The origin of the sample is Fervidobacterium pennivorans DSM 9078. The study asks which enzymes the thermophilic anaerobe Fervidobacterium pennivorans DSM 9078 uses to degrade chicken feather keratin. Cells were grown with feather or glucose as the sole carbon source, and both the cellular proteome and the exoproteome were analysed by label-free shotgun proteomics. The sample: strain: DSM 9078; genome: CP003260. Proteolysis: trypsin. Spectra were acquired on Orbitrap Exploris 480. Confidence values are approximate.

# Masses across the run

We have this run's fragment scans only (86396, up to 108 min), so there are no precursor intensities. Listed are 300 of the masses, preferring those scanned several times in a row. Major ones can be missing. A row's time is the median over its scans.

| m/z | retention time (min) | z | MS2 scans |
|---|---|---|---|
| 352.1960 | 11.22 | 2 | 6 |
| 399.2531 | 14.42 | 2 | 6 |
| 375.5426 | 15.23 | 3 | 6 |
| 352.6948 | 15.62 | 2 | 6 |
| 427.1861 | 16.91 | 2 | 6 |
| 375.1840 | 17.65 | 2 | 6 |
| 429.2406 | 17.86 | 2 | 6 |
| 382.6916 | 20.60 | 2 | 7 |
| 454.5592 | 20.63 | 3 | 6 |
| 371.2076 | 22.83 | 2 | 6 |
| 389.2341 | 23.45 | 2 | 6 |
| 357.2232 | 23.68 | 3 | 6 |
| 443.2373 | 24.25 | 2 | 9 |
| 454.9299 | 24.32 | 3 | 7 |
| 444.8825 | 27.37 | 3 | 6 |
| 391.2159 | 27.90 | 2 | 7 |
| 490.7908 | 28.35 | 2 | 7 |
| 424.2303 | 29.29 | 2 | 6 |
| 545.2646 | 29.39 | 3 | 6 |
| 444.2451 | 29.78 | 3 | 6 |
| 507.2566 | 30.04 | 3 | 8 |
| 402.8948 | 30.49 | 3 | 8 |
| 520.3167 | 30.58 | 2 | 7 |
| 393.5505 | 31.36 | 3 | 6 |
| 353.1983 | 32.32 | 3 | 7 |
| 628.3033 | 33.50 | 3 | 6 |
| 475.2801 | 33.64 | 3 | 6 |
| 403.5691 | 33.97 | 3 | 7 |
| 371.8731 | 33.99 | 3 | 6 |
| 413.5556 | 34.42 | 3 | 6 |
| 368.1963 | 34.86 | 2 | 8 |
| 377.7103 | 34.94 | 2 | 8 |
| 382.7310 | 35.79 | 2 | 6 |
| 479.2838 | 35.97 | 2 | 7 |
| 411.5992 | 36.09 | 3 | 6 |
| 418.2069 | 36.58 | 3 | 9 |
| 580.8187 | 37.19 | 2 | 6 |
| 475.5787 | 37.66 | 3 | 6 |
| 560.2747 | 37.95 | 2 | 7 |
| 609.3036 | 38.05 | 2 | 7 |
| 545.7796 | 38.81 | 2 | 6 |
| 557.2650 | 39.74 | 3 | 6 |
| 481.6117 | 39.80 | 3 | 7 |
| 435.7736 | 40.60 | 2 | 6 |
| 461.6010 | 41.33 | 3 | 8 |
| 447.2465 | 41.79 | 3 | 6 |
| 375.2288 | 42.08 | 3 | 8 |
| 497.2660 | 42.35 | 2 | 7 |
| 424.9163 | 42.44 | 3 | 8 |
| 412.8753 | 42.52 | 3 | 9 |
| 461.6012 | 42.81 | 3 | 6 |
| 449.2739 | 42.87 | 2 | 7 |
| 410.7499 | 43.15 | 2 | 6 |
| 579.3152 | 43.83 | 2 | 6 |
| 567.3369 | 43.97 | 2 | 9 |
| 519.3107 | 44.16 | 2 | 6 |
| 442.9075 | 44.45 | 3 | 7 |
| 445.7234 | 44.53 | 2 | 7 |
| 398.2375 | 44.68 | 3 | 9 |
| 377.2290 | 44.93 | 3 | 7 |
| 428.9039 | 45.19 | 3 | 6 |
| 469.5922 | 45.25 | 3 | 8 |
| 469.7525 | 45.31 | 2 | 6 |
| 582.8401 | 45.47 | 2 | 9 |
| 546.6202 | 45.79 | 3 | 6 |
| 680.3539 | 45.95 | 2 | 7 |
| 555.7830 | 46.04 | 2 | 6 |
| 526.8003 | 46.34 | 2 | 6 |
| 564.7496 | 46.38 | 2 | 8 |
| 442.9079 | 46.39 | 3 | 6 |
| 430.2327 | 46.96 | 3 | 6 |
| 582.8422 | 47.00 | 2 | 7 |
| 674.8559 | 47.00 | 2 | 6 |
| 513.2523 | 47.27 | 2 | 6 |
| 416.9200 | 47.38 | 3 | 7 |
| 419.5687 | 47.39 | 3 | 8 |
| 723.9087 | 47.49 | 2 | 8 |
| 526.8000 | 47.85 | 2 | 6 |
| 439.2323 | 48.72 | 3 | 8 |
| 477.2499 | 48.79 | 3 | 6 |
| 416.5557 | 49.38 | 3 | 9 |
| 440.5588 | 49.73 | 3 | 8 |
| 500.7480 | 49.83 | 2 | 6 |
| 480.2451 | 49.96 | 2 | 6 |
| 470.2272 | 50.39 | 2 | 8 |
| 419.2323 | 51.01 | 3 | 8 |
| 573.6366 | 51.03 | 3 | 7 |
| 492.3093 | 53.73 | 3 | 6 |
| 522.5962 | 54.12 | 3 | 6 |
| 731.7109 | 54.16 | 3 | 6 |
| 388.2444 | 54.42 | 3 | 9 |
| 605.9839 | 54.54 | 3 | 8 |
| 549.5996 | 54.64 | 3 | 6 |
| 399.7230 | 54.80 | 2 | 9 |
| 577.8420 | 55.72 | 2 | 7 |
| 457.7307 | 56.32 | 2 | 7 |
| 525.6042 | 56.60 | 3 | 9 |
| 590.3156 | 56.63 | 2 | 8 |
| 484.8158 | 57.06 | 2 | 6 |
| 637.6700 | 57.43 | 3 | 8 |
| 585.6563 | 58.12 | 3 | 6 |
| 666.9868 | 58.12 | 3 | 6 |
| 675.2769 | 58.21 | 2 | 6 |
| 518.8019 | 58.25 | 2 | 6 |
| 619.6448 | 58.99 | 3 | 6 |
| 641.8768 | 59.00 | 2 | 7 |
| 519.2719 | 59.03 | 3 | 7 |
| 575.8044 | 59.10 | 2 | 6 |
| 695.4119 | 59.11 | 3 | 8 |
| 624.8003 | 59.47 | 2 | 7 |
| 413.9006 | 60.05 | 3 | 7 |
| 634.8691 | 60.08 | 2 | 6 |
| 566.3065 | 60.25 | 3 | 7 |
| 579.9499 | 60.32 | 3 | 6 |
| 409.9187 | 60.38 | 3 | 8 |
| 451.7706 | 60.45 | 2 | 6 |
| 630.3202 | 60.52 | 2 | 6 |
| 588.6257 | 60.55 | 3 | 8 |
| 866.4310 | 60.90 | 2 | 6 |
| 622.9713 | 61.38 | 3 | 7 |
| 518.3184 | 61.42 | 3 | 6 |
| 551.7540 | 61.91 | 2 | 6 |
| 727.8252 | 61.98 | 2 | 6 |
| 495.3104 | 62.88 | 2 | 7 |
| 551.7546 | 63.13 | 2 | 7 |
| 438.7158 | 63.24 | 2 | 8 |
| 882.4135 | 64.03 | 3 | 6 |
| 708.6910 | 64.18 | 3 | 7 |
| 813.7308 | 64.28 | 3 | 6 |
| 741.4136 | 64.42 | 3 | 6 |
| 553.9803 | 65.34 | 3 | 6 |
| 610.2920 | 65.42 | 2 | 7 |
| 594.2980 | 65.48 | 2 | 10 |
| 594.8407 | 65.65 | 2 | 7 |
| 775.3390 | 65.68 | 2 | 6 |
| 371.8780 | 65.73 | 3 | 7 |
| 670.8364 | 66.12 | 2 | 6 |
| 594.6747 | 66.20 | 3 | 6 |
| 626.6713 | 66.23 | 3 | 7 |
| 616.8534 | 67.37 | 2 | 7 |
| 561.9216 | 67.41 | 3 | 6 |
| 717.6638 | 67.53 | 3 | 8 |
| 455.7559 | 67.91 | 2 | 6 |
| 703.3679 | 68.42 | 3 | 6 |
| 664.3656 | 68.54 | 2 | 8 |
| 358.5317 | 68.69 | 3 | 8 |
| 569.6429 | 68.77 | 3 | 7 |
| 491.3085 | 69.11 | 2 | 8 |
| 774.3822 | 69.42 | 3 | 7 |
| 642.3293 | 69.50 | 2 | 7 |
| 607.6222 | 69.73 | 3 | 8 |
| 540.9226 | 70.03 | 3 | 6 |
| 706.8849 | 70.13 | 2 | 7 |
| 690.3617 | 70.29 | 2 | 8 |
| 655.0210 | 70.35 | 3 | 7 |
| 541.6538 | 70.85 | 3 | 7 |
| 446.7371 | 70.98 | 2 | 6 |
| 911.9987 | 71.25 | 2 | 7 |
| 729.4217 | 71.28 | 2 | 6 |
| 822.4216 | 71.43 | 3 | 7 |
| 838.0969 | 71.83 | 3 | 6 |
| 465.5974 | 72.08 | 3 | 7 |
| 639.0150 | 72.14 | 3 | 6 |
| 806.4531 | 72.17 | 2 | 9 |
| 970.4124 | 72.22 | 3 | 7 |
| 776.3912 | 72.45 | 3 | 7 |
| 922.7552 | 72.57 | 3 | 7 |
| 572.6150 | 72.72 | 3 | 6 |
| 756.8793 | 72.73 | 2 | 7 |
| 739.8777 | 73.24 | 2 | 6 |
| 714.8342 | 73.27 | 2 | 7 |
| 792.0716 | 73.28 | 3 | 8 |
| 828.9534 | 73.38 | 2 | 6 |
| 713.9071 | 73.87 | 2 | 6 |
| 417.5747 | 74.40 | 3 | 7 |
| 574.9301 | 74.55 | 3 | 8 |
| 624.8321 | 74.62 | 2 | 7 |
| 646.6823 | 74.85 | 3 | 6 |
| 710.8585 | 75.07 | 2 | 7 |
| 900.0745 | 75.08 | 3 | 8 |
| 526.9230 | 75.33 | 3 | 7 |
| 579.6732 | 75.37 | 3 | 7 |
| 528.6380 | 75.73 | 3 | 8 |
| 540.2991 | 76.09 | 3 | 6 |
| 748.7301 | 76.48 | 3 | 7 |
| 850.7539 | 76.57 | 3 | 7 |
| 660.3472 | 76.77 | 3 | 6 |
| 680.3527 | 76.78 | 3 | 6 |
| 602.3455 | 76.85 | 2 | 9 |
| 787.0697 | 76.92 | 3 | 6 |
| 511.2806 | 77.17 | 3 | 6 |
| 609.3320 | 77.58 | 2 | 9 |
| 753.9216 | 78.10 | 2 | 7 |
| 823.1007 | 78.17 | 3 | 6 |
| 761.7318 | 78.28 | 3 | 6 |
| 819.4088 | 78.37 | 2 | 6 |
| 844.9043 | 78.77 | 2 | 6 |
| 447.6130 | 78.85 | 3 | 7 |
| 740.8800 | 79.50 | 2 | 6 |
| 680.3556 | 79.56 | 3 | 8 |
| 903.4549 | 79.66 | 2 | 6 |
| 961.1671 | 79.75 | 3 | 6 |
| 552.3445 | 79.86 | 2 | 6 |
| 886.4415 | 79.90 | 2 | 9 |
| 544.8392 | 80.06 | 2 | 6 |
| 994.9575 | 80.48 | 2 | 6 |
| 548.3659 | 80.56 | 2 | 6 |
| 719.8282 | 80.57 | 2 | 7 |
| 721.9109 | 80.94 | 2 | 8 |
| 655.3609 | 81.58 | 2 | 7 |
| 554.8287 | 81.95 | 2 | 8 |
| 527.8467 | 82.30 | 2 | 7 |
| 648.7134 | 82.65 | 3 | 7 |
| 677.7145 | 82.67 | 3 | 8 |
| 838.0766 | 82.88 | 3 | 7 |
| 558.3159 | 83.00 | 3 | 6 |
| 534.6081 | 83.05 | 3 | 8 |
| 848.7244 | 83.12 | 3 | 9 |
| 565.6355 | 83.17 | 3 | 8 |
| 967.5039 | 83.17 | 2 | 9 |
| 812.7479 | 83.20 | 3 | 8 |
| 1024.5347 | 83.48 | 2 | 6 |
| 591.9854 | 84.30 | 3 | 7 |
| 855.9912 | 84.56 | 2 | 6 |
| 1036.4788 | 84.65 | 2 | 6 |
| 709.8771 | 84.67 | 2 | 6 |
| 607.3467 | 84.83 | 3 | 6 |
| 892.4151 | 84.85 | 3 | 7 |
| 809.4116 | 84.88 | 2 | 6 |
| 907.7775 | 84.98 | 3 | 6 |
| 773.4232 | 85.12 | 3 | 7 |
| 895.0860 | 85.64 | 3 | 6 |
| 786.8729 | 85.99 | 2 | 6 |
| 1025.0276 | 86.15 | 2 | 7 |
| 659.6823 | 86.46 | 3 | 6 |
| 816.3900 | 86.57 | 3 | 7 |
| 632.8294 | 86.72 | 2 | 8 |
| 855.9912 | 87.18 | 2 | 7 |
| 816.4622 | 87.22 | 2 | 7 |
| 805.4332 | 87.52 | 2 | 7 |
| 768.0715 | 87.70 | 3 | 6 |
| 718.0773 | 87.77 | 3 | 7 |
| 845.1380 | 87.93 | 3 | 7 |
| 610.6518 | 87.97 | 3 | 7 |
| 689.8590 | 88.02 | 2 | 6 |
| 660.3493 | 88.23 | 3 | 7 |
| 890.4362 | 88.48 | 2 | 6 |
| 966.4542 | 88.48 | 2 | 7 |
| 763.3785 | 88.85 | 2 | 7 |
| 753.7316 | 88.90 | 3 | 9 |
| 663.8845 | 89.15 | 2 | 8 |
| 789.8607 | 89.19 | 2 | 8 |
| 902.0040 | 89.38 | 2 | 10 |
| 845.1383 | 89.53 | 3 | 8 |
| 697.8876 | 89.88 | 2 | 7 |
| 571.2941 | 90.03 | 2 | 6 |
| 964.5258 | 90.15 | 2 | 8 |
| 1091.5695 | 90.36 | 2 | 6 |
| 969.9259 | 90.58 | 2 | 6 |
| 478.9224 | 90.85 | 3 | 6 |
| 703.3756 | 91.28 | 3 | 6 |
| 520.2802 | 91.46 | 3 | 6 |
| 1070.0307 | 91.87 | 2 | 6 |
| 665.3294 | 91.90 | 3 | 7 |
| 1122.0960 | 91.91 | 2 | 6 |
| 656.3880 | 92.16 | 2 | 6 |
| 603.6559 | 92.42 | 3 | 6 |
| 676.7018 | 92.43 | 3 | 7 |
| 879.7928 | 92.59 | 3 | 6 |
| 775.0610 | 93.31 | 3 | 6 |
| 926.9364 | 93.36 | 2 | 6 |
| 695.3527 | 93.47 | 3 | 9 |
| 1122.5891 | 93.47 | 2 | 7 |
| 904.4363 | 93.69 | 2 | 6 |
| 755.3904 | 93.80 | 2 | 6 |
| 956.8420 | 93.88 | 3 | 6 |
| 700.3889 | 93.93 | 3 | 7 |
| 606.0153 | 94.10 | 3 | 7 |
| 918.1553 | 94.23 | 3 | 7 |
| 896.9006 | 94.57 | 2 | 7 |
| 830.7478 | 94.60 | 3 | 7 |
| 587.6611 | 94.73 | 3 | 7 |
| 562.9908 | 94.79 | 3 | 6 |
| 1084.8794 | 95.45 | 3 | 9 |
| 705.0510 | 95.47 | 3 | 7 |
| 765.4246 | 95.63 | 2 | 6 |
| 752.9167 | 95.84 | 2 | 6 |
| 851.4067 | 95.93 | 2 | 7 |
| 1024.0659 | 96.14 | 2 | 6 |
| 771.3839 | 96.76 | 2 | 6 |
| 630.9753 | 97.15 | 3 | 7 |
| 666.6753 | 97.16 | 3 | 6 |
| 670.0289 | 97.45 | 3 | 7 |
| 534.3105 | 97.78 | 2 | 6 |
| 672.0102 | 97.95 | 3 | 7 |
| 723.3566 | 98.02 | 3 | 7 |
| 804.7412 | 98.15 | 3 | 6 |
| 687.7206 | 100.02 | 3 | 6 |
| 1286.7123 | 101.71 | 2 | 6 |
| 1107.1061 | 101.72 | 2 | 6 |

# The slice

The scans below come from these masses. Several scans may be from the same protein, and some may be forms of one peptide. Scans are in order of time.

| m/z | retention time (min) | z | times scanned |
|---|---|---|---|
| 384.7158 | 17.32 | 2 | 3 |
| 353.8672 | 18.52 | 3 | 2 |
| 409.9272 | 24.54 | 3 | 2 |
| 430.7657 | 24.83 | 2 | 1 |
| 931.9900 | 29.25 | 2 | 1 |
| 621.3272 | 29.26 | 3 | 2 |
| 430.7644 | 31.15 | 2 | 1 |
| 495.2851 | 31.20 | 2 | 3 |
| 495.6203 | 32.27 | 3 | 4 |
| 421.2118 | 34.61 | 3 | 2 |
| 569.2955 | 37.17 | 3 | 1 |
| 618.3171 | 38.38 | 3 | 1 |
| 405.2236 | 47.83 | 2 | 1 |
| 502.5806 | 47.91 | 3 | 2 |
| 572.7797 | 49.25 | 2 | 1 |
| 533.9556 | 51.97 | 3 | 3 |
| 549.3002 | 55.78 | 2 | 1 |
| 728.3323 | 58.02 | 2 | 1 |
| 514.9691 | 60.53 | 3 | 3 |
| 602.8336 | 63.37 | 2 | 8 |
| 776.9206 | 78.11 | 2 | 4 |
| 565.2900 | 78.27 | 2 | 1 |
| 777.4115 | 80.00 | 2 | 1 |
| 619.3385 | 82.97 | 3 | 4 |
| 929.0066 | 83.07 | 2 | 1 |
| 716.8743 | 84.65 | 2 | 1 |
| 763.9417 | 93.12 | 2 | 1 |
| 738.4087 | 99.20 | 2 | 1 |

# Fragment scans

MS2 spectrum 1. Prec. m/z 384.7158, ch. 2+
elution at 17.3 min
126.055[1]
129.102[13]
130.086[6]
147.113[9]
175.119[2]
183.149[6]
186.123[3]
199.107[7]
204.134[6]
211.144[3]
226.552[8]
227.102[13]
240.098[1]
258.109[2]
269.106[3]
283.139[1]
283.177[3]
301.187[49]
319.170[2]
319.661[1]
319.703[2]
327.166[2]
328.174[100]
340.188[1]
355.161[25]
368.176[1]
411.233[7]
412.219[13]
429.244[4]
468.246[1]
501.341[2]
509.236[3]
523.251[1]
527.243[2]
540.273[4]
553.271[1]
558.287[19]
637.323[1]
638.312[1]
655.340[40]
Peptide call: LPEQPGK, very strong, 99%
From: Hydroxylamine reductase (hcp, H9UDV4)
What each peak is: 129.102 is y1-18, 130.086 is y1-17, 147.113 is y1, 183.149 is a2, 186.123 is y2-18, 199.107 is internal PE-28, 204.134 is y2, 211.144 is b2, 227.102 is internal PE, 240.098 is internal EQ-18, 258.109 is internal EQ, 283.139 is internal QPG, 283.177 is y3-18, 301.187 is y3, 319.170 is y6-18^2, 319.661 is y6-17^2, 328.174 is y6^2, 340.188 is b3, 355.161 is internal PEQ, 411.233 is y4-18, 412.219 is y4-17, 429.244 is y4, 468.246 is b4, 509.236 is internal PEQPG, 540.273 is y5-18, 558.287 is y5, 637.323 is y6-18, 638.312 is y6-17, 655.340 is y6

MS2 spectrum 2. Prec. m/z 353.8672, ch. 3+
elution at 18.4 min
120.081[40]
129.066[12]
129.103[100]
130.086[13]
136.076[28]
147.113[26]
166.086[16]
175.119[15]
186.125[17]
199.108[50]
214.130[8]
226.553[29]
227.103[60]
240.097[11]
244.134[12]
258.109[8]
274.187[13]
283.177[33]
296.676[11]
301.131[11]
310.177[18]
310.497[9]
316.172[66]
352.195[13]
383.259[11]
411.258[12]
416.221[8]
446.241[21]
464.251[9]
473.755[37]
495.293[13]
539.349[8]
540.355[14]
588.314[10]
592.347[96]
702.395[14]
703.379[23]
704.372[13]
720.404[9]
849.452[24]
Compared with scan 1, the neutral mass is about 291.16 Da heavier. Shared peaks include scan 1's y1. Shifted by that mass, divided by the ion's charge: that scan's y2 to 495.293 (y4 here), y3 to 592.347 (y5 here), y4 to 720.404 (y6 here), y5 to 849.452 (y7 here), y6^2 to 473.755 (y8^2 here).
Peptide call: LPEQPGKYK, very strong, 99%
From: Hydroxylamine reductase (hcp, H9UDV4)
What each peak is: 129.103 is y1-18, 130.086 is y1-17, 136.076 is imm. Y, 147.113 is y1, 283.177 is internal PGK, 296.676 is y5^2, 310.177 is y2, 316.172 is y8^3, 352.195 is y6-17^2, 416.221 is y7-18^2, 446.241 is internal PGKY, 473.755 is y8^2, 495.293 is y4, 592.347 is y5, 703.379 is y6-17, 720.404 is y6, 849.452 is y7

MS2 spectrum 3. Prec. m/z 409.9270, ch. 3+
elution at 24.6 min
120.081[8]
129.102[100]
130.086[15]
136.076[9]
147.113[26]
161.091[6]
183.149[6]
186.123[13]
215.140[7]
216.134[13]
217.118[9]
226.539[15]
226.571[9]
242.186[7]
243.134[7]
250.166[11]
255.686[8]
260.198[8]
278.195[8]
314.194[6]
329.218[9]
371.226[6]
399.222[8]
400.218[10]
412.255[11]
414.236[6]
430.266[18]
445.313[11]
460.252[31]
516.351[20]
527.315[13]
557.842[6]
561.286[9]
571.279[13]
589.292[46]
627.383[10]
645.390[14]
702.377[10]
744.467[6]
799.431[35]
Peptide call: IKELVEAGKIK, very strong, 99%
From: Hydroxylamine reductase (hcp, H9UDV4)
What each peak is: 129.102 is y1-18, 130.086 is y1-17, 147.113 is y1, 242.186 is b2, 250.166 is y5-17^2, 260.198 is y2, 314.194 is y6-18^2, 371.226 is b3, 445.313 is y4, 516.351 is y5, 557.842 is y10^2, 627.383 is y6-18, 645.390 is y6, 744.467 is y7

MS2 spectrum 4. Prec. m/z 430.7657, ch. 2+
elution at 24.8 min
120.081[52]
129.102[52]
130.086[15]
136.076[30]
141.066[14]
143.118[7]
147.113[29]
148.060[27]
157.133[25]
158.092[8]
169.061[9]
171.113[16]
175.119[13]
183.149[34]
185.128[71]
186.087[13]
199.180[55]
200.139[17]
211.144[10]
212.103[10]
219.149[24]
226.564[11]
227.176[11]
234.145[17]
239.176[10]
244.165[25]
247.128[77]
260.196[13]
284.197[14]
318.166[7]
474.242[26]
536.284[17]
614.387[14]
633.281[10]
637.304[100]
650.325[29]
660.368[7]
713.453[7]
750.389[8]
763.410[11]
Peptide call: FVEKLPK, moderate, 75%
From: Hydroxylamine reductase (hcp, H9UDV4), if the peptide is right
What each peak is: 120.081 is imm. F, 129.102 is y1-18, 130.086 is y1-17, 147.113 is y1, 219.149 is a2, 244.165 is y2, 614.387 is y5, 713.453 is y6

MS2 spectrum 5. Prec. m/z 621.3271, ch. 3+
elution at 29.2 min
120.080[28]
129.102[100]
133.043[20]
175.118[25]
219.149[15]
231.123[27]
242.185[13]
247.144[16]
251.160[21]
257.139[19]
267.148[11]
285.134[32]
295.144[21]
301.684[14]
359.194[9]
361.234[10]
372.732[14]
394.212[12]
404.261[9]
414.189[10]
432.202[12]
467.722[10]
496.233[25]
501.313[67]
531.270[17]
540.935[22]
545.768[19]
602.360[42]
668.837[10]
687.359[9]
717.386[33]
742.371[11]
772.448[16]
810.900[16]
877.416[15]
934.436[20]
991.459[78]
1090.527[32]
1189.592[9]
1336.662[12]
Peptide call: IKHFFVVGGC(+57.02)DTPTKR, very strong, 98%
From: Hydroxylamine reductase (hcp, H9UDV4)
What each peak is: 120.080 is imm. F, 133.043 is imm. C(cam), 175.118 is y1, 219.149 is internal FV-28, 242.185 is b2, 247.144 is internal FV, 251.160 is y4^2, 257.139 is internal HF-28, 267.148 is internal FF-28, 285.134 is internal HF, 295.144 is internal FF, 301.684 is y5^2, 359.194 is y6^2, 361.234 is b3-18, 394.212 is internal FFV, 404.261 is y3, 432.202 is internal HFF, 467.722 is y8^2, 496.233 is y9^2, 501.313 is y4, 531.270 is internal HFFV, 540.935 is y14^3, 545.768 is y10^2, 602.360 is y5, 668.837 is y12^2, 717.386 is y6, 742.371 is y13^2, 772.448 is b6, 810.900 is y14^2, 877.416 is y7, 934.436 is y8, 991.459 is y9, 1090.527 is y10, 1189.592 is y11, 1336.662 is y12

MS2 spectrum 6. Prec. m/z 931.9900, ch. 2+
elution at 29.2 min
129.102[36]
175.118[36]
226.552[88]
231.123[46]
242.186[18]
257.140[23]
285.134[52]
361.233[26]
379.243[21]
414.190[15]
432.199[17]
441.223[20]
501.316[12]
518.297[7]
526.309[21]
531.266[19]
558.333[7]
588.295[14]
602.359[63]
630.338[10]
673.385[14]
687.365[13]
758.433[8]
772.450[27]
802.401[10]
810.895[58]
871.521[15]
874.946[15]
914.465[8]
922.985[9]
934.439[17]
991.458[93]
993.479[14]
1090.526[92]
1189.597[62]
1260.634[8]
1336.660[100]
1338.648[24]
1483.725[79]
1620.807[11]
Peptide call: IKHFFVVGGC(+57.02)DTPTKR as its M+1 isotope, very strong, 99%
From: Hydroxylamine reductase (hcp, H9UDV4)
What each peak is: 175.118 is y1, 242.186 is b2, 257.140 is internal HF-28, 285.134 is internal HF, 361.233 is b3-18, 379.243 is b3, 432.199 is internal HFF, 501.316 is y4, 526.309 is b4, 531.266 is internal HFFV, 602.359 is y5, 673.385 is b5, 772.450 is b6, 810.895 is y14^2, 871.521 is b7, 874.946 is y15^2, 922.985 is precursor-17^2, 934.439 is y8, 991.458 is y9, 1090.526 is y10, 1189.597 is y11, 1260.634 is b11, 1336.660 is y12, 1483.725 is y13, 1620.807 is y14

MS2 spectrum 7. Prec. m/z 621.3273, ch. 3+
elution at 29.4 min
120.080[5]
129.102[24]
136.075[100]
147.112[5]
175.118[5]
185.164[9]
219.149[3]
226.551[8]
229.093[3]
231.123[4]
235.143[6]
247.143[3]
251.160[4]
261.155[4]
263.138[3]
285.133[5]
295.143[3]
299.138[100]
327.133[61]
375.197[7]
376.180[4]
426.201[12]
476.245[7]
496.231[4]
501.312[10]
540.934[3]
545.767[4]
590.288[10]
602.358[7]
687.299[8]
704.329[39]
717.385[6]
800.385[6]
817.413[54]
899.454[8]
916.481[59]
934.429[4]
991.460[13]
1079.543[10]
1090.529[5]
The same precursor as scan 5 and at about the same time. The peaks in common include that scan's y5, y6, y8, y9, y9^2, y10, y10^2 and y14^3.
Peptide call: IKHFFVVGGC(+57.02)DTPTKR, strong, 90%
From: Hydroxylamine reductase (hcp, H9UDV4)
What each peak is: 120.080 is imm. F, 175.118 is y1, 251.160 is y4^2, 496.231 is y9^2, 501.312 is y4, 540.934 is y14^3, 545.767 is y10^2, 602.358 is y5, 717.385 is y6, 934.429 is y8, 991.460 is y9, 1090.529 is y10
Probably co-isolated: YYVINNTNNK (2+), giving 147.112 is y1, 261.155 is y2, 327.133 is b2, 375.197 is y3, 426.201 is b3, 476.245 is y4, 590.288 is y5, 704.329 is y6, 817.413 is y7, 916.481 is y8, 1079.543 is y9

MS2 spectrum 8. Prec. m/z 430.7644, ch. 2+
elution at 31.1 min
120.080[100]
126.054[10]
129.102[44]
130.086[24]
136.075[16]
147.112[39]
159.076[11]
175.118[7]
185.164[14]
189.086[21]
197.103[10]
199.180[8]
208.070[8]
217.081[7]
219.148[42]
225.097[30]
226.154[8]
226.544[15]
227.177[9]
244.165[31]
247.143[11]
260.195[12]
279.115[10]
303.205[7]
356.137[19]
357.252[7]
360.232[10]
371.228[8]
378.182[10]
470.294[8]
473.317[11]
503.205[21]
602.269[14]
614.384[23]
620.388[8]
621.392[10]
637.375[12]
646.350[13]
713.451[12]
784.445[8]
Peptide call: FVEKLPK, very strong, 99%
From: Hydroxylamine reductase (hcp, H9UDV4)
What each peak is: 120.080 is imm. F, 129.102 is y1-18, 130.086 is y1-17, 147.112 is y1, 219.148 is a2, 226.154 is y2-18, 244.165 is y2, 247.143 is b2, 357.252 is y3, 371.228 is internal EKL, 470.294 is internal VEKL, 614.384 is y5, 713.451 is y6

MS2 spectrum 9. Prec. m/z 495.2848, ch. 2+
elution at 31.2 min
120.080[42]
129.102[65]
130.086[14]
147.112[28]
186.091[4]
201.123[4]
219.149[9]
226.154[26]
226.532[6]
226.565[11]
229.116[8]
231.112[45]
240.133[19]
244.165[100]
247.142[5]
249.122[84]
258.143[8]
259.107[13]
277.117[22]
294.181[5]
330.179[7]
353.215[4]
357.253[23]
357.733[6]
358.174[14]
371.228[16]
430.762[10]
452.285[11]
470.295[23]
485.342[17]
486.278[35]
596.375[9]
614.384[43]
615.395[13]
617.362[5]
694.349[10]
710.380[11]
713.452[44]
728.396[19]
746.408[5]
Against scan 8, the neutral mass is about 129.04 Da heavier. Recurring here: that scan's y1, y2, y5 and y6.
Peptide call: EFVEKLPK, very strong, 99%
From: Hydroxylamine reductase (hcp, H9UDV4)
What each peak is: 120.080 is imm. F, 129.102 is y1-18, 130.086 is y1-17, 147.112 is y1, 201.123 is internal VE-28, 219.149 is internal FV-28, 226.154 is y2-18, 229.116 is internal VE, 240.133 is internal EK-18, 244.165 is y2, 247.142 is internal FV, 249.122 is a2, 258.143 is internal EK, 259.107 is b2-18, 277.117 is b2, 353.215 is internal EKL-18, 358.174 is b3-18, 371.228 is internal EKL, 430.762 is y7^2, 470.295 is internal VEKL, 485.342 is y4, 486.278 is precursor-18^2, 596.375 is y5-18, 614.384 is y5, 713.452 is y6, 728.396 is b6-18, 746.408 is b6

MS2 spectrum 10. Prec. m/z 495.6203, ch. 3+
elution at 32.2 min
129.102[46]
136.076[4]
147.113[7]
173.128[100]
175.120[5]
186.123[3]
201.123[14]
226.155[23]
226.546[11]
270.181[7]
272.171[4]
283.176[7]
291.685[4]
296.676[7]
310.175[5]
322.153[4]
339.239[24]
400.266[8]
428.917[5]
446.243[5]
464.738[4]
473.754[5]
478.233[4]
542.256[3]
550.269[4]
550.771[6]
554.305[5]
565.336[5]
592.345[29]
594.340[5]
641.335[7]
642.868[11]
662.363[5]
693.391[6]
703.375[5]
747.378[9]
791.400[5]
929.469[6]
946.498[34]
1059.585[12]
Compared with scan 2, the neutral mass is about 425.26 Da heavier. Shared peaks include scan 2's y1, y2, y5, y5^2 and y8^2.
Peptide call: SLPKLPEQPGKYK, very strong, 99%
From: Hydroxylamine reductase (hcp, H9UDV4)
What each peak is: 129.102 is y1-18, 136.076 is imm. Y, 147.113 is y1, 173.128 is a2, 186.123 is internal GK, 201.123 is b2, 226.155 is internal PK, 270.181 is b5^2, 283.176 is internal PGK, 296.676 is y5^2, 310.175 is y2, 339.239 is internal LPK, 428.917 is y11^3, 473.754 is y8^2, 565.336 is internal PKLPE, 592.345 is y5, 594.340 is y10^2, 642.868 is y11^2, 693.391 is internal PKLPEQ, 703.375 is y6-17, 929.469 is y8-17, 946.498 is y8, 1059.585 is y9

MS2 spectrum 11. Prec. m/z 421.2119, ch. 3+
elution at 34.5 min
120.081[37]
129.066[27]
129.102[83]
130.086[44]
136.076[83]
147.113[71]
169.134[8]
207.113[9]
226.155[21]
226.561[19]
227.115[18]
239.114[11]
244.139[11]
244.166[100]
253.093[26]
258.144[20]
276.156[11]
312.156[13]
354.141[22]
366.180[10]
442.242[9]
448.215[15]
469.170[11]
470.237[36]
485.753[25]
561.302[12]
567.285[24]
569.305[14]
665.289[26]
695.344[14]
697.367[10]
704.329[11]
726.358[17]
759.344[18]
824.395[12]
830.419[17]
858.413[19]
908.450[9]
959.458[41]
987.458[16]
Peptide call: GAYYREFVEK, strong, 90%
From: Hydroxylamine reductase (hcp, H9UDV4)
What each peak is: 120.081 is imm. F, 129.066 is b2, 129.102 is y1-18, 130.086 is y1-17, 136.076 is imm. Y, 147.113 is y1, 258.144 is y2-18, 276.156 is y2, 485.753 is y7^2, 567.285 is y8^2

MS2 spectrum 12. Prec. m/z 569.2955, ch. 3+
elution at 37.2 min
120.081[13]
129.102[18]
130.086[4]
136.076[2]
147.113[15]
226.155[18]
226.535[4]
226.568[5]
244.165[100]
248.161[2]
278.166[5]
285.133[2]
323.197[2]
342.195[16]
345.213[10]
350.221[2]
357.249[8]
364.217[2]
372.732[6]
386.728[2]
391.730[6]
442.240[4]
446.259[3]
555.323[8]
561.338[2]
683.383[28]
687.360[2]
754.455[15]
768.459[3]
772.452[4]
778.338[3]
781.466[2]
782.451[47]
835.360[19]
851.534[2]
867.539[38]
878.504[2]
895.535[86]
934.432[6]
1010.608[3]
Against scan 5, the neutral mass is about 156.09 Da lighter. The peaks in common include that scan's b6. Shifted by that mass: that scan's y3 to 248.161 (y2 here), y4 to 345.213 (y3 here), y5 to 446.259 (y4 here), y8 to 778.338 (y7 here), y9 to 835.360 (y8 here).
Peptide call: IKHFFVVGGC(+57.02)DTPTK, very strong, 99%
From: Hydroxylamine reductase (hcp, H9UDV4)
What each peak is: 120.081 is imm. F, 129.102 is y1-18, 130.086 is y1-17, 147.113 is y1, 248.161 is y2, 345.213 is y3, 386.728 is b6^2, 446.259 is y4, 772.452 is b6, 778.338 is y7, 835.360 is y8, 934.432 is y9
Probably co-isolated: RGEVIQVLPK (2+), giving 244.165 is y2, 357.249 is y3, 442.240 is b4, 555.323 is b5, 683.383 is b6, 782.451 is b7, 895.535 is b8

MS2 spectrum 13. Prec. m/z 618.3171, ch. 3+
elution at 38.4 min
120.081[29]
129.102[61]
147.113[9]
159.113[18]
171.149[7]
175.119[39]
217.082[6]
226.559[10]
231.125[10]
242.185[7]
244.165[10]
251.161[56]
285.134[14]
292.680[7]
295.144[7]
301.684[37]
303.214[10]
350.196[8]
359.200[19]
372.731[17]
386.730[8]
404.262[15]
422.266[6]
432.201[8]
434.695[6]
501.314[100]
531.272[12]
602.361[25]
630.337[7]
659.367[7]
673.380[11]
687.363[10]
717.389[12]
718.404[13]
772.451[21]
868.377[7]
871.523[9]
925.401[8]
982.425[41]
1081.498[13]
Against scan 5, this peptide measures about 9.03 Da lighter. The peaks in common include scan 5's y1, y3, y4, y4^2, y5, y5^2, y6 and y6^2. Moved by the same mass: that scan's y7 to 868.377, y8 to 925.401, y9 to 982.425, y10 to 1081.498.
Peptide call: IKHFFVVGGC(+47.98)DTPTKR, strong, 90%
From: Hydroxylamine reductase (hcp, H9UDV4)
What each peak is: 120.081 is imm. F, 175.119 is y1, 217.082 is internal DT, 242.185 is b2, 251.161 is y4^2, 285.134 is internal HF, 292.680 is y5-18^2, 295.144 is internal FF, 301.684 is y5^2, 303.214 is y2, 350.196 is y6-18^2, 359.200 is y6^2, 386.730 is b6^2, 404.262 is y3, 432.201 is internal HFF, 434.695 is y7^2, 501.314 is y4, 531.272 is internal HFFV, 602.361 is y5, 673.380 is b5, 717.389 is y6, 772.451 is b6, 868.377 is y7, 871.523 is b7, 925.401 is y8, 982.425 is y9, 1081.498 is y10

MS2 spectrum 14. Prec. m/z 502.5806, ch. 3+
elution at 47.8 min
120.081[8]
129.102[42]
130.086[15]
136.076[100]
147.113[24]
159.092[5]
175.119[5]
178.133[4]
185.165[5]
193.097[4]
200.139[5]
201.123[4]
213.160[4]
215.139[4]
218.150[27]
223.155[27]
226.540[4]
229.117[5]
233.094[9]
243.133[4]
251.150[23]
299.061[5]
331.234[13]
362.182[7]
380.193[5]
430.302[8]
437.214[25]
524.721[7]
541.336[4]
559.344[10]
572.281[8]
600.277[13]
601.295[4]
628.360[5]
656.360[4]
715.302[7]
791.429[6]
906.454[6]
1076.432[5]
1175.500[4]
Peptide call: HIEGYDYS(-18.01)EVIAK, moderate, 80%; HIEGYDYSE(-18.01)VIAK, very weak, 5%
The peaks do not settle the modification site.
From: Hydroxylamine reductase (hcp, H9UDV4)
What each peak is under the best match: 129.102 is y1-18, 130.086 is y1-17, 136.076 is imm. Y, 147.113 is y1, 185.165 is internal VI-28, 200.139 is y2-18, 201.123 is y2-17, 213.160 is internal VI, 215.139 is internal IE-28, 218.150 is y2, 223.155 is a2, 229.117 is internal EV, 233.094 is internal YS(-18.01), 243.133 is internal IE, 251.150 is b2, 331.234 is y3, 362.182 is b3-18, 380.193 is b3, 430.302 is y4, 437.214 is b4, 541.336 is y5-18, 559.344 is y5, 572.281 is a5, 600.277 is b5, 628.360 is y6, 715.302 is b6, 791.429 is y7, 906.454 is y8, 1076.432 is b9, 1175.500 is b10

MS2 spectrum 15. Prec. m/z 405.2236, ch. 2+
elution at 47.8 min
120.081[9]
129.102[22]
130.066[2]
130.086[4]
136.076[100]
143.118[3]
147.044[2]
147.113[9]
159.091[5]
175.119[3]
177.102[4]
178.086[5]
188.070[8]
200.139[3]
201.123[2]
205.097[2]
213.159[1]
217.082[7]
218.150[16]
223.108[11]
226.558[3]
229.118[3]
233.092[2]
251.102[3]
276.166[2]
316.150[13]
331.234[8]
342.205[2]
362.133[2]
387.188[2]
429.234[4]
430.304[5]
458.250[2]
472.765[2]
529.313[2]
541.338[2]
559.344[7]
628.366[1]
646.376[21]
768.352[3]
Peptide call: YSEVIAK, strong, 85%; YSEIVAK, very weak, 15%
More than one sequence is compatible with the scan.
From: Hydroxylamine reductase (hcp, H9UDV4)
What each peak is under the best match: 129.102 is y1-18, 130.086 is y1-17, 136.076 is imm. Y, 147.113 is y1, 200.139 is y2-18, 201.123 is y2-17, 213.159 is internal VI, 217.082 is internal SE, 218.150 is y2, 223.108 is a2, 229.118 is internal EV, 233.092 is b2-18, 251.102 is b2, 316.150 is internal SEV, 331.234 is y3, 342.205 is internal EVI, 362.133 is b3-18, 429.234 is internal SEVI, 430.304 is y4, 541.338 is y5-18, 559.344 is y5, 628.366 is y6-18, 646.376 is y6

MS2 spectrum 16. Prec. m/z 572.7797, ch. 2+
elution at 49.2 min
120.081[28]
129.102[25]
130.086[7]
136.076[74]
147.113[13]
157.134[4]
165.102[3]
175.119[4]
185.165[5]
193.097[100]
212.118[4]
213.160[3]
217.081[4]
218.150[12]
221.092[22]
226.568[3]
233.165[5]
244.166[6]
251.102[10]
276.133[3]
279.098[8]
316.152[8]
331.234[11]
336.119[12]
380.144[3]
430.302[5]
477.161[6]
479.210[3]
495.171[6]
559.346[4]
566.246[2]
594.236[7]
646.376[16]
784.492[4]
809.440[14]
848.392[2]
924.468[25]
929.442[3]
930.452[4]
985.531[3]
Against scan 15, this peptide measures about 335.11 Da heavier. Recurring here: that scan's y1, y2, y3, y4, y5 and y6.
Peptide call: GYDYSEVIAK, very strong, 99%
From: Hydroxylamine reductase (hcp, H9UDV4)
What each peak is: 129.102 is y1-18, 130.086 is y1-17, 136.076 is imm. Y, 147.113 is y1, 185.165 is internal VI-28, 193.097 is a2, 213.160 is internal VI, 217.081 is internal SE, 218.150 is y2, 221.092 is b2, 251.102 is internal YS, 279.098 is internal YD, 316.152 is internal SEV, 331.234 is y3, 336.119 is b3, 380.144 is internal YSE, 430.302 is y4, 479.210 is internal YSEV, 495.171 is internal DYSE, 559.346 is y5, 646.376 is y6, 809.440 is y7, 924.468 is y8

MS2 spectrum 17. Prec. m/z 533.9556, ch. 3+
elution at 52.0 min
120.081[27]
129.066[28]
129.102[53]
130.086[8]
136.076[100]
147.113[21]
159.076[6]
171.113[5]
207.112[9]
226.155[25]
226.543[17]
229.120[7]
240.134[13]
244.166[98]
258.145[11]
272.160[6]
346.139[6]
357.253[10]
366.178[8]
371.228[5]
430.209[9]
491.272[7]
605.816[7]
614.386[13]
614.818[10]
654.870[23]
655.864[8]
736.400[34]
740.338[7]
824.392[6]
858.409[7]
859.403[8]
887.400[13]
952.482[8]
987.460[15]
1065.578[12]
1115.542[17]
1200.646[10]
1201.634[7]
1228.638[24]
Relative to scan 11, this peptide measures about 338.23 Da heavier. Recurring here: that scan's b2 and y1. Moved by the same mass, divided by the ion's charge: scan 11's y2 to 614.386 (y5 here), y7^2 to 654.870 (y10^2 here), y8^2 to 736.400 (y11^2 here).
Peptide call: GAYYREFVEKLPK, very strong, 99%
From: Hydroxylamine reductase (hcp, H9UDV4)
What each peak is: 120.081 is imm. F, 129.066 is b2, 129.102 is y1-18, 130.086 is y1-17, 136.076 is imm. Y, 147.113 is y1, 226.155 is y2-18, 229.120 is internal VE, 240.134 is internal EK-18, 244.166 is y2, 258.145 is internal EK, 357.253 is y3, 371.228 is internal EKL, 491.272 is y11^3, 614.386 is y5, 654.870 is y10^2, 736.400 is y11^2, 740.338 is b6, 887.400 is b7

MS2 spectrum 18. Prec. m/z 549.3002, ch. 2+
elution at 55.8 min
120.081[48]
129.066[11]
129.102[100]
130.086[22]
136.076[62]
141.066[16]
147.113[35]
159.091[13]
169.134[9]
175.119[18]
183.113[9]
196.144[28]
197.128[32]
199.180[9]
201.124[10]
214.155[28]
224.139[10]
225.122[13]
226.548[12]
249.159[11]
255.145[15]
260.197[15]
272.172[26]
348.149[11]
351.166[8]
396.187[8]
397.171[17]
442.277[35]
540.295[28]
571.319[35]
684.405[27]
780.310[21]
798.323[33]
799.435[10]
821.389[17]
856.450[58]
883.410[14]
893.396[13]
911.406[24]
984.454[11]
Peptide call: QLGDIEGIPR, very strong, 99%
From: Hydroxylamine reductase (hcp, H9UDV4)
What each peak is: 175.119 is y1, 214.155 is a2, 224.139 is b2-18, 225.122 is b2-17, 255.145 is y2-17, 272.172 is y2, 396.187 is b4-18, 397.171 is b4-17, 442.277 is y4, 540.295 is precursor-18^2, 571.319 is y5, 684.405 is y6, 799.435 is y7, 856.450 is y8

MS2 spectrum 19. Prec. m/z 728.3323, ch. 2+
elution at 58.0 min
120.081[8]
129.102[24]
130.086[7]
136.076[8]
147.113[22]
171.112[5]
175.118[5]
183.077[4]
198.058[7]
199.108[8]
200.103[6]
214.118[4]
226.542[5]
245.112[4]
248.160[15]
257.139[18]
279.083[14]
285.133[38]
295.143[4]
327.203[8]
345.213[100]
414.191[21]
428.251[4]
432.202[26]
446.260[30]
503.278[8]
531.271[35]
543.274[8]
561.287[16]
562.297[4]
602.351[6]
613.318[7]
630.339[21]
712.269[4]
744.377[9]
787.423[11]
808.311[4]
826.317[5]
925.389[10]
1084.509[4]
Compared with scan 12, this peptide measures about 250.21 Da lighter. The peaks in common include scan 12's y1, y2, y3 and y4.
Peptide call: HFFVVGGC(+47.98)DTPTK, strong, 90%
From: Hydroxylamine reductase (hcp, H9UDV4)
What each peak is: 120.081 is imm. F, 129.102 is y1-18, 130.086 is y1-17, 147.113 is y1, 171.112 is internal TP-28, 199.108 is internal TP, 214.118 is internal VGG, 248.160 is y2, 257.139 is a2, 285.133 is b2, 295.143 is internal FF, 327.203 is y3-18, 345.213 is y3, 414.191 is b3-18, 428.251 is y4-18, 432.202 is b3, 446.260 is y4, 503.278 is a4, 531.271 is b4, 543.274 is y5-18, 561.287 is y5, 630.339 is b5, 744.377 is b7, 808.311 is y8-18, 826.317 is y8, 925.389 is y9

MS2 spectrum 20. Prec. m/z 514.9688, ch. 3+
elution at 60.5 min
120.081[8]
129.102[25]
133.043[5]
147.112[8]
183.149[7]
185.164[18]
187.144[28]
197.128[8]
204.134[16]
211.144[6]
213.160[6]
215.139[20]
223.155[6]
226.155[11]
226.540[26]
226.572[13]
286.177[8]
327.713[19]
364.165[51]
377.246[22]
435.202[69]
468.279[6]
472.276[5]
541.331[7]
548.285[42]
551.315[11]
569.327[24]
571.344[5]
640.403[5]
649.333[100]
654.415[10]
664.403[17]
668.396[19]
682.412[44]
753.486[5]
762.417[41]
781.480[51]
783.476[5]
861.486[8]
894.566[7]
Peptide call: LPKETIVITLAC(+57.02)GK, very strong, 99%
From: Hydroxylamine reductase (hcp, H9UDV4)
What each peak is: 129.102 is y1-18, 133.043 is imm. C(cam), 147.112 is y1, 183.149 is a2, 185.164 is internal IV-28, 187.144 is internal TI-28, 197.128 is internal TI-18, 204.134 is y2, 211.144 is b2, 213.160 is internal IV, 215.139 is internal TI, 226.155 is internal PK, 286.177 is internal TLA, 364.165 is y3, 435.202 is y4, 468.279 is b4, 472.276 is internal KETI, 541.331 is a5, 548.285 is y5, 551.315 is b5-18, 569.327 is b5, 649.333 is y6, 654.415 is a6, 664.403 is b6-18, 668.396 is internal PKETIV, 682.412 is b6, 753.486 is a7, 762.417 is y7, 781.480 is b7, 861.486 is y8, 894.566 is b8

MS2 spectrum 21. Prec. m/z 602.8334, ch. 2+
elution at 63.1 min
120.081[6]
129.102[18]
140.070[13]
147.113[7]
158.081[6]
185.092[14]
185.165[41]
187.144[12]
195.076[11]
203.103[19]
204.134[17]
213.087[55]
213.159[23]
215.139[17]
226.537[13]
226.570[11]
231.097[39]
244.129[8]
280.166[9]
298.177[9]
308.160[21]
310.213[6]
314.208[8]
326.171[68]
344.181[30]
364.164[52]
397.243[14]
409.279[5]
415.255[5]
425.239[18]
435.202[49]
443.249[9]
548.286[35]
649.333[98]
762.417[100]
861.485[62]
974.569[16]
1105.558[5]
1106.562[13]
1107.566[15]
Against scan 20, this peptide measures about 338.23 Da lighter. The peaks in common include scan 20's y1, y2, y3, y4, y5, y6, y7 and y8. Shifted by that mass: scan 20's b5 to 231.097 (b2 here), b6 to 344.181 (b3 here), b7 to 443.249 (b4 here).
Peptide call: ETIVITLAC(+57.02)GK, very strong, 99%
From: Hydroxylamine reductase (hcp, H9UDV4)
What each peak is: 129.102 is y1-18, 147.113 is y1, 185.165 is internal IV-28, 187.144 is internal TI-28, 203.103 is a2, 204.134 is y2, 213.087 is b2-18, 213.159 is internal IV, 215.139 is internal TI, 231.097 is b2, 314.208 is internal TIV, 326.171 is b3-18, 344.181 is b3, 364.164 is y3, 415.255 is a4, 425.239 is b4-18, 435.202 is y4, 443.249 is b4, 548.286 is y5, 649.333 is y6, 762.417 is y7, 861.485 is y8, 974.569 is y9

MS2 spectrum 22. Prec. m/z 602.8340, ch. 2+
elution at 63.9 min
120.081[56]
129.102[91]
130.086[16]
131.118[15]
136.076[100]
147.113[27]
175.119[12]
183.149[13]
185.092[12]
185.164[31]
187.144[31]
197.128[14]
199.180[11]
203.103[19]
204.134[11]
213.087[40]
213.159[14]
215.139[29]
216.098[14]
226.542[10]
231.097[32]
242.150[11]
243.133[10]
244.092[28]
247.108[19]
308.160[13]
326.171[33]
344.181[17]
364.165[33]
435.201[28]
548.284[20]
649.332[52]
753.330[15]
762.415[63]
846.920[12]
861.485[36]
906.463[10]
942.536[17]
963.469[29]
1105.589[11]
The same precursor as scan 21. Shared peaks include that scan's y1, y2, y3, y4, y5, y6, y7 and y8.
Peptide call: ETIVITLAC(+57.02)GK, very strong, 99%
From: Hydroxylamine reductase (hcp, H9UDV4)
What each peak is: 129.102 is y1-18, 130.086 is y1-17, 147.113 is y1, 185.164 is internal IV-28, 187.144 is internal TI-28, 197.128 is internal TI-18, 203.103 is a2, 204.134 is y2, 213.087 is b2-18, 213.159 is internal IV, 215.139 is internal TI, 231.097 is b2, 326.171 is b3-18, 344.181 is b3, 364.165 is y3, 435.201 is y4, 548.284 is y5, 649.332 is y6, 762.415 is y7, 861.485 is y8

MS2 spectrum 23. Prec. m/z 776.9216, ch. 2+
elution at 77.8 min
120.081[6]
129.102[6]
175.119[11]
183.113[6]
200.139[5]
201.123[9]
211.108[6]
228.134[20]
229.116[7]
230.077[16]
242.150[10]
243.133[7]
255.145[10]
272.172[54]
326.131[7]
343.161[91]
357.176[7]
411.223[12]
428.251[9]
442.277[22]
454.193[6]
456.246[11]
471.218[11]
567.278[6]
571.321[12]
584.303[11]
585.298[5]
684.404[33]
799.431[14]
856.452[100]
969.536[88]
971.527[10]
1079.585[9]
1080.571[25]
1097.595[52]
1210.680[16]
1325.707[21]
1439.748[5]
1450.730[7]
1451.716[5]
Compared with scan 18, this peptide measures about 455.24 Da heavier. The peaks in common include that scan's y1, y2, y4, y5, y6, y7 and y8.
Peptide call: INDLQLGDIEGIPR, very strong, 99%
From: Hydroxylamine reductase (hcp, H9UDV4)
What each peak is: 175.119 is y1, 200.139 is a2, 201.123 is internal DL-28, 211.108 is b2-17, 228.134 is b2, 229.116 is internal DL, 230.077 is internal ND, 242.150 is internal LQ, 243.133 is internal IE, 255.145 is y2-17, 272.172 is y2, 326.131 is b3-17, 343.161 is b3, 357.176 is internal DLQ, 428.251 is a4, 442.277 is y4, 456.246 is b4, 471.218 is internal NDLQ, 567.278 is b5-17, 571.321 is y5, 584.303 is b5, 684.404 is y6, 799.431 is y7, 856.452 is y8, 969.536 is y9, 1079.585 is y10-18, 1080.571 is y10-17, 1097.595 is y10, 1210.680 is y11, 1325.707 is y12, 1439.748 is y13

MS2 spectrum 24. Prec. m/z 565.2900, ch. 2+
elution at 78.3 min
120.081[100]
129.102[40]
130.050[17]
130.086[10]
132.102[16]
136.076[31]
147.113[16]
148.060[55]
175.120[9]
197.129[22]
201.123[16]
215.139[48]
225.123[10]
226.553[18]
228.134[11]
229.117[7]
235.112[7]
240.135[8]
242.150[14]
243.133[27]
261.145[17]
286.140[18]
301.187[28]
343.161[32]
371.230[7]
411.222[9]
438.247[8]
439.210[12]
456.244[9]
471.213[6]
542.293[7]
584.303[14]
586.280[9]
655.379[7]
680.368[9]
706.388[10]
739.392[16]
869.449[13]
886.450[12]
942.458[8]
Compared with scan 23, the neutral mass is about 423.26 Da lighter. Recurring here: scan 23's b2, b3, b4 and b5. Moved by the same mass: that scan's y5 to 148.060 (y1 here), y6 to 261.145 (y2 here).
Peptide call: INDLQLGDIE, very strong, 99%
From: Hydroxylamine reductase (hcp, H9UDV4)
What each peak is: 130.050 is y1-18, 148.060 is y1, 228.134 is b2, 243.133 is y2-18, 261.145 is y2, 286.140 is internal LGD, 343.161 is b3, 456.244 is b4, 584.303 is b5, 680.368 is b6-17

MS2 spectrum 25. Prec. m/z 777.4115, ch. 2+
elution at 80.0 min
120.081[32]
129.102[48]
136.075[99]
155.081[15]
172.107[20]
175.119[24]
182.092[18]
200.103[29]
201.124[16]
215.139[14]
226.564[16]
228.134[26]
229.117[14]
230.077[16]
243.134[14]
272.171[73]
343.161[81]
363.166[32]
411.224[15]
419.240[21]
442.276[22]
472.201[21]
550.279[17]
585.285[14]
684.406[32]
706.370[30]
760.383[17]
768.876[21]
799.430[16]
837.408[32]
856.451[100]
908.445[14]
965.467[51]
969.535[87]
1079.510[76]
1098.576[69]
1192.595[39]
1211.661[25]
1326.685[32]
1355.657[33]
Relative to scan 23, this peptide measures about 0.98 Da heavier. The peaks in common include scan 23's b3, y1, y2, y4, y6, y7, y8 and y9. Moved by the same mass: that scan's b5 to 585.285, y10 to 1098.576, y11 to 1211.661, y12 to 1326.685.
Peptide call: INDLQ(+0.98)LGDIEGIPR, very strong, 99%
From: Hydroxylamine reductase (hcp, H9UDV4)
What each peak is: 175.119 is y1, 201.124 is internal DL-28, 215.139 is internal LQ(+0.98)-28, 228.134 is b2, 229.117 is internal DL, 230.077 is internal ND, 243.134 is internal LQ(+0.98), 272.171 is y2, 343.161 is b3, 442.276 is y4, 472.201 is internal NDLQ(+0.98), 585.285 is b5, 684.406 is y6, 799.430 is y7, 856.451 is y8, 969.535 is y9, 1098.576 is y10, 1211.661 is y11, 1326.685 is y12

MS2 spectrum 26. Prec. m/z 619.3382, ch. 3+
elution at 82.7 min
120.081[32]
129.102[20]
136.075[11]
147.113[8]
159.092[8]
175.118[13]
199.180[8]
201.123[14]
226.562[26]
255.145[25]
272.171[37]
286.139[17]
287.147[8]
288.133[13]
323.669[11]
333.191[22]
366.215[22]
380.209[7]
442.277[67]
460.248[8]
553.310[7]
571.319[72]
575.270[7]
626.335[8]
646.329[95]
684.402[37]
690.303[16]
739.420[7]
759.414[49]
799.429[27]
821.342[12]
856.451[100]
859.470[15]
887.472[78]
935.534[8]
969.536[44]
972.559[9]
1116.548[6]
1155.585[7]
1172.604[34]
Relative to scan 23, this peptide measures about 303.16 Da heavier. Recurring here: that scan's y1, y2, y4, y5, y6, y7, y8 and y9. Shifted by that mass: scan 23's b3 to 646.329 (b5 here), b4 to 759.414 (b6 here), b5 to 887.472 (b7 here).
Peptide call: FRINDLQLGDIEGIPR, very strong, 99%
From: Hydroxylamine reductase (hcp, H9UDV4)
What each peak is: 120.081 is imm. F, 175.118 is y1, 255.145 is y2-17, 272.171 is y2, 286.139 is internal LGD, 287.147 is b2-17, 323.669 is b5^2, 380.209 is b6^2, 442.277 is y4, 553.310 is y5-18, 571.319 is y5, 646.329 is b5, 684.402 is y6, 759.414 is b6, 799.429 is y7, 856.451 is y8, 887.472 is b7, 969.536 is y9, 1155.585 is b10-17, 1172.604 is b10

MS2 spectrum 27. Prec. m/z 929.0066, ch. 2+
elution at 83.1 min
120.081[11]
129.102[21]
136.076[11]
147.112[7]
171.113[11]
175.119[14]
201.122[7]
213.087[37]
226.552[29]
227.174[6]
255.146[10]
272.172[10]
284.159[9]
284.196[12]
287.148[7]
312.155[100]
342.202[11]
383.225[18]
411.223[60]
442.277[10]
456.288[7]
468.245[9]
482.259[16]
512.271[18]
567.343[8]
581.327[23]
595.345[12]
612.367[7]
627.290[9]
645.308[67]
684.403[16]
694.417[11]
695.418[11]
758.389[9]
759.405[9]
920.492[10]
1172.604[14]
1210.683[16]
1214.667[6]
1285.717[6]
Peptide call: FRINDLQLGDIEGIPR as its M+1 isotope, strong, 90%
From: Hydroxylamine reductase (hcp, H9UDV4)
What each peak is: 120.081 is imm. F, 175.119 is y1, 255.146 is y2-17, 272.172 is y2, 287.148 is b2-17, 442.277 is y4, 684.403 is y6, 1172.604 is b10, 1210.683 is y11

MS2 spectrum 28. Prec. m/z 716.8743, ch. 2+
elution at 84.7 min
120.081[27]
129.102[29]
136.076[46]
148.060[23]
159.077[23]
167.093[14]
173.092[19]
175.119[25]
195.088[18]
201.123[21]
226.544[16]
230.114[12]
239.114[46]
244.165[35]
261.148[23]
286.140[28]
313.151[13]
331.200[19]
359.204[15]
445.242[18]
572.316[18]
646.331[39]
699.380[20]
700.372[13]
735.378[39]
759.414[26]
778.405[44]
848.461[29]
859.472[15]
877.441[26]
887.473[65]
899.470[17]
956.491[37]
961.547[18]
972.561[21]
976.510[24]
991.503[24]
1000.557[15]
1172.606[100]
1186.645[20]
Against scan 24, this peptide measures about 303.17 Da heavier. The peaks in common include that scan's y1. Moved by the same mass: scan 24's b3 to 646.331 (b5 here), b4 to 759.414 (b6 here), b5 to 887.473 (b7 here).
Peptide call: FRINDLQLGDIE, very strong, 99%
From: Hydroxylamine reductase (hcp, H9UDV4)
What each peak is: 120.081 is imm. F, 148.060 is y1, 286.140 is internal LGD, 646.331 is b5, 759.414 is b6, 859.472 is a7, 887.473 is b7, 972.561 is a8, 1000.557 is b8, 1172.606 is b10

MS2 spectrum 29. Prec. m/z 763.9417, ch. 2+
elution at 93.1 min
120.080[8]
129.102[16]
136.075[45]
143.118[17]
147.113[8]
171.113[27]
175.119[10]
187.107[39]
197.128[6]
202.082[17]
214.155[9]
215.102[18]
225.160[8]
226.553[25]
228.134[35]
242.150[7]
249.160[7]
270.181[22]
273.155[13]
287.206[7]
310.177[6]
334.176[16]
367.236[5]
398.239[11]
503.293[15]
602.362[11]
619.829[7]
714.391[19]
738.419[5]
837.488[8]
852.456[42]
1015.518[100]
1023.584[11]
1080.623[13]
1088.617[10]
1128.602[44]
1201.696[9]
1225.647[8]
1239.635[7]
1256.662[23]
Peptide call: GIYIGPVLPAWVNK, strong, 90%
From: Hydroxylamine reductase (hcp, H9UDV4)
What each peak is: 129.102 is y1-18, 136.075 is imm. Y, 143.118 is a2, 147.113 is y1, 171.113 is b2, 334.176 is b3, 367.236 is internal IGPV, 714.391 is y6, 1080.623 is y10
Probably co-isolated: GLVQIYSYVSQLR (2+), giving 175.119 is y1, 270.181 is b3, 398.239 is b4, 503.293 is y4, 602.362 is y5, 852.456 is y7, 1015.518 is y8, 1128.602 is y9, 1256.662 is y10

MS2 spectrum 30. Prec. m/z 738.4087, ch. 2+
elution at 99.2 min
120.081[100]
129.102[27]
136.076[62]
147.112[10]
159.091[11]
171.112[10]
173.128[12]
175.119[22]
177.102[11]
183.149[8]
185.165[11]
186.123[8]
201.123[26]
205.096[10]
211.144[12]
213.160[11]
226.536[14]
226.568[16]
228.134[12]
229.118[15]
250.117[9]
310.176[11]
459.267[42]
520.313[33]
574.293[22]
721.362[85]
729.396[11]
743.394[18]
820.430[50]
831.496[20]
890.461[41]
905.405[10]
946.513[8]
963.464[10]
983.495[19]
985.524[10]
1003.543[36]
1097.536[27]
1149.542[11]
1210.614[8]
Peptide call: unidentified

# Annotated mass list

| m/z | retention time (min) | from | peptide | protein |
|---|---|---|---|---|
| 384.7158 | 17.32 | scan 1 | LPEQPGK | hcp |
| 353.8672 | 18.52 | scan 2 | LPEQPGKYK | hcp |
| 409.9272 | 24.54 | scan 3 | IKELVEAGKIK | hcp |
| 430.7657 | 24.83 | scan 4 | FVEKLPK (uncertain) | hcp, if the peptide is right |
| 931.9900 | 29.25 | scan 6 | IKHFFVVGGC(+57.02)DTPTKR as its M+1 isotope | hcp |
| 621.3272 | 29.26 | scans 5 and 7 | IKHFFVVGGC(+57.02)DTPTKR | hcp |
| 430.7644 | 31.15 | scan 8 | FVEKLPK | hcp |
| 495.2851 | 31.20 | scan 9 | EFVEKLPK | hcp |
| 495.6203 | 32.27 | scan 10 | SLPKLPEQPGKYK | hcp |
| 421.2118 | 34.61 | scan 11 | GAYYREFVEK | hcp |
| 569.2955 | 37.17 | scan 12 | IKHFFVVGGC(+57.02)DTPTK | hcp |
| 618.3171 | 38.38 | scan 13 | IKHFFVVGGC(+47.98)DTPTKR | hcp |
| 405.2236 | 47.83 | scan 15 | YSEVIAK | hcp |
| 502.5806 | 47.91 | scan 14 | HIEGYDYS(-18.01)EVIAK (site uncertain) | hcp |
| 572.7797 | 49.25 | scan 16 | GYDYSEVIAK | hcp |
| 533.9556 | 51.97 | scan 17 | GAYYREFVEKLPK | hcp |
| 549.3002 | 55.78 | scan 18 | QLGDIEGIPR | hcp |
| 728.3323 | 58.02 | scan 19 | HFFVVGGC(+47.98)DTPTK | hcp |
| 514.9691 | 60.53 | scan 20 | LPKETIVITLAC(+57.02)GK | hcp |
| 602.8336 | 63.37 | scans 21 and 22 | ETIVITLAC(+57.02)GK | hcp |
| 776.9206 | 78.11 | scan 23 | INDLQLGDIEGIPR | hcp |
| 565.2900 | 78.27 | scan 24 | INDLQLGDIE | hcp |
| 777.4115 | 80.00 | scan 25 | INDLQ(+0.98)LGDIEGIPR | hcp |
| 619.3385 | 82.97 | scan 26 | FRINDLQLGDIEGIPR | hcp |
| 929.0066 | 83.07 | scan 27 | FRINDLQLGDIEGIPR as its M+1 isotope | hcp |
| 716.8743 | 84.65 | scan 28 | FRINDLQLGDIE | hcp |
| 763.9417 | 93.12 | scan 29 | GIYIGPVLPAWVNK | hcp |
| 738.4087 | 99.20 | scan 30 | no label | - |

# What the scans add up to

- Scans 1, 2, 3, 5, 6, 7, 8, 9, 10, 11, 12, 13, 14, 15, 16, 17, 18, 19, 20, 21, 22, 23, 24, 25, 26, 27, 28 and 29: 22 peptides of Hydroxylamine reductase (hcp, H9UDV4). These scans cover residues 226-238, 241-253, 270-334 and 392-405 of its 433 residues. Scan 4 may belong here too.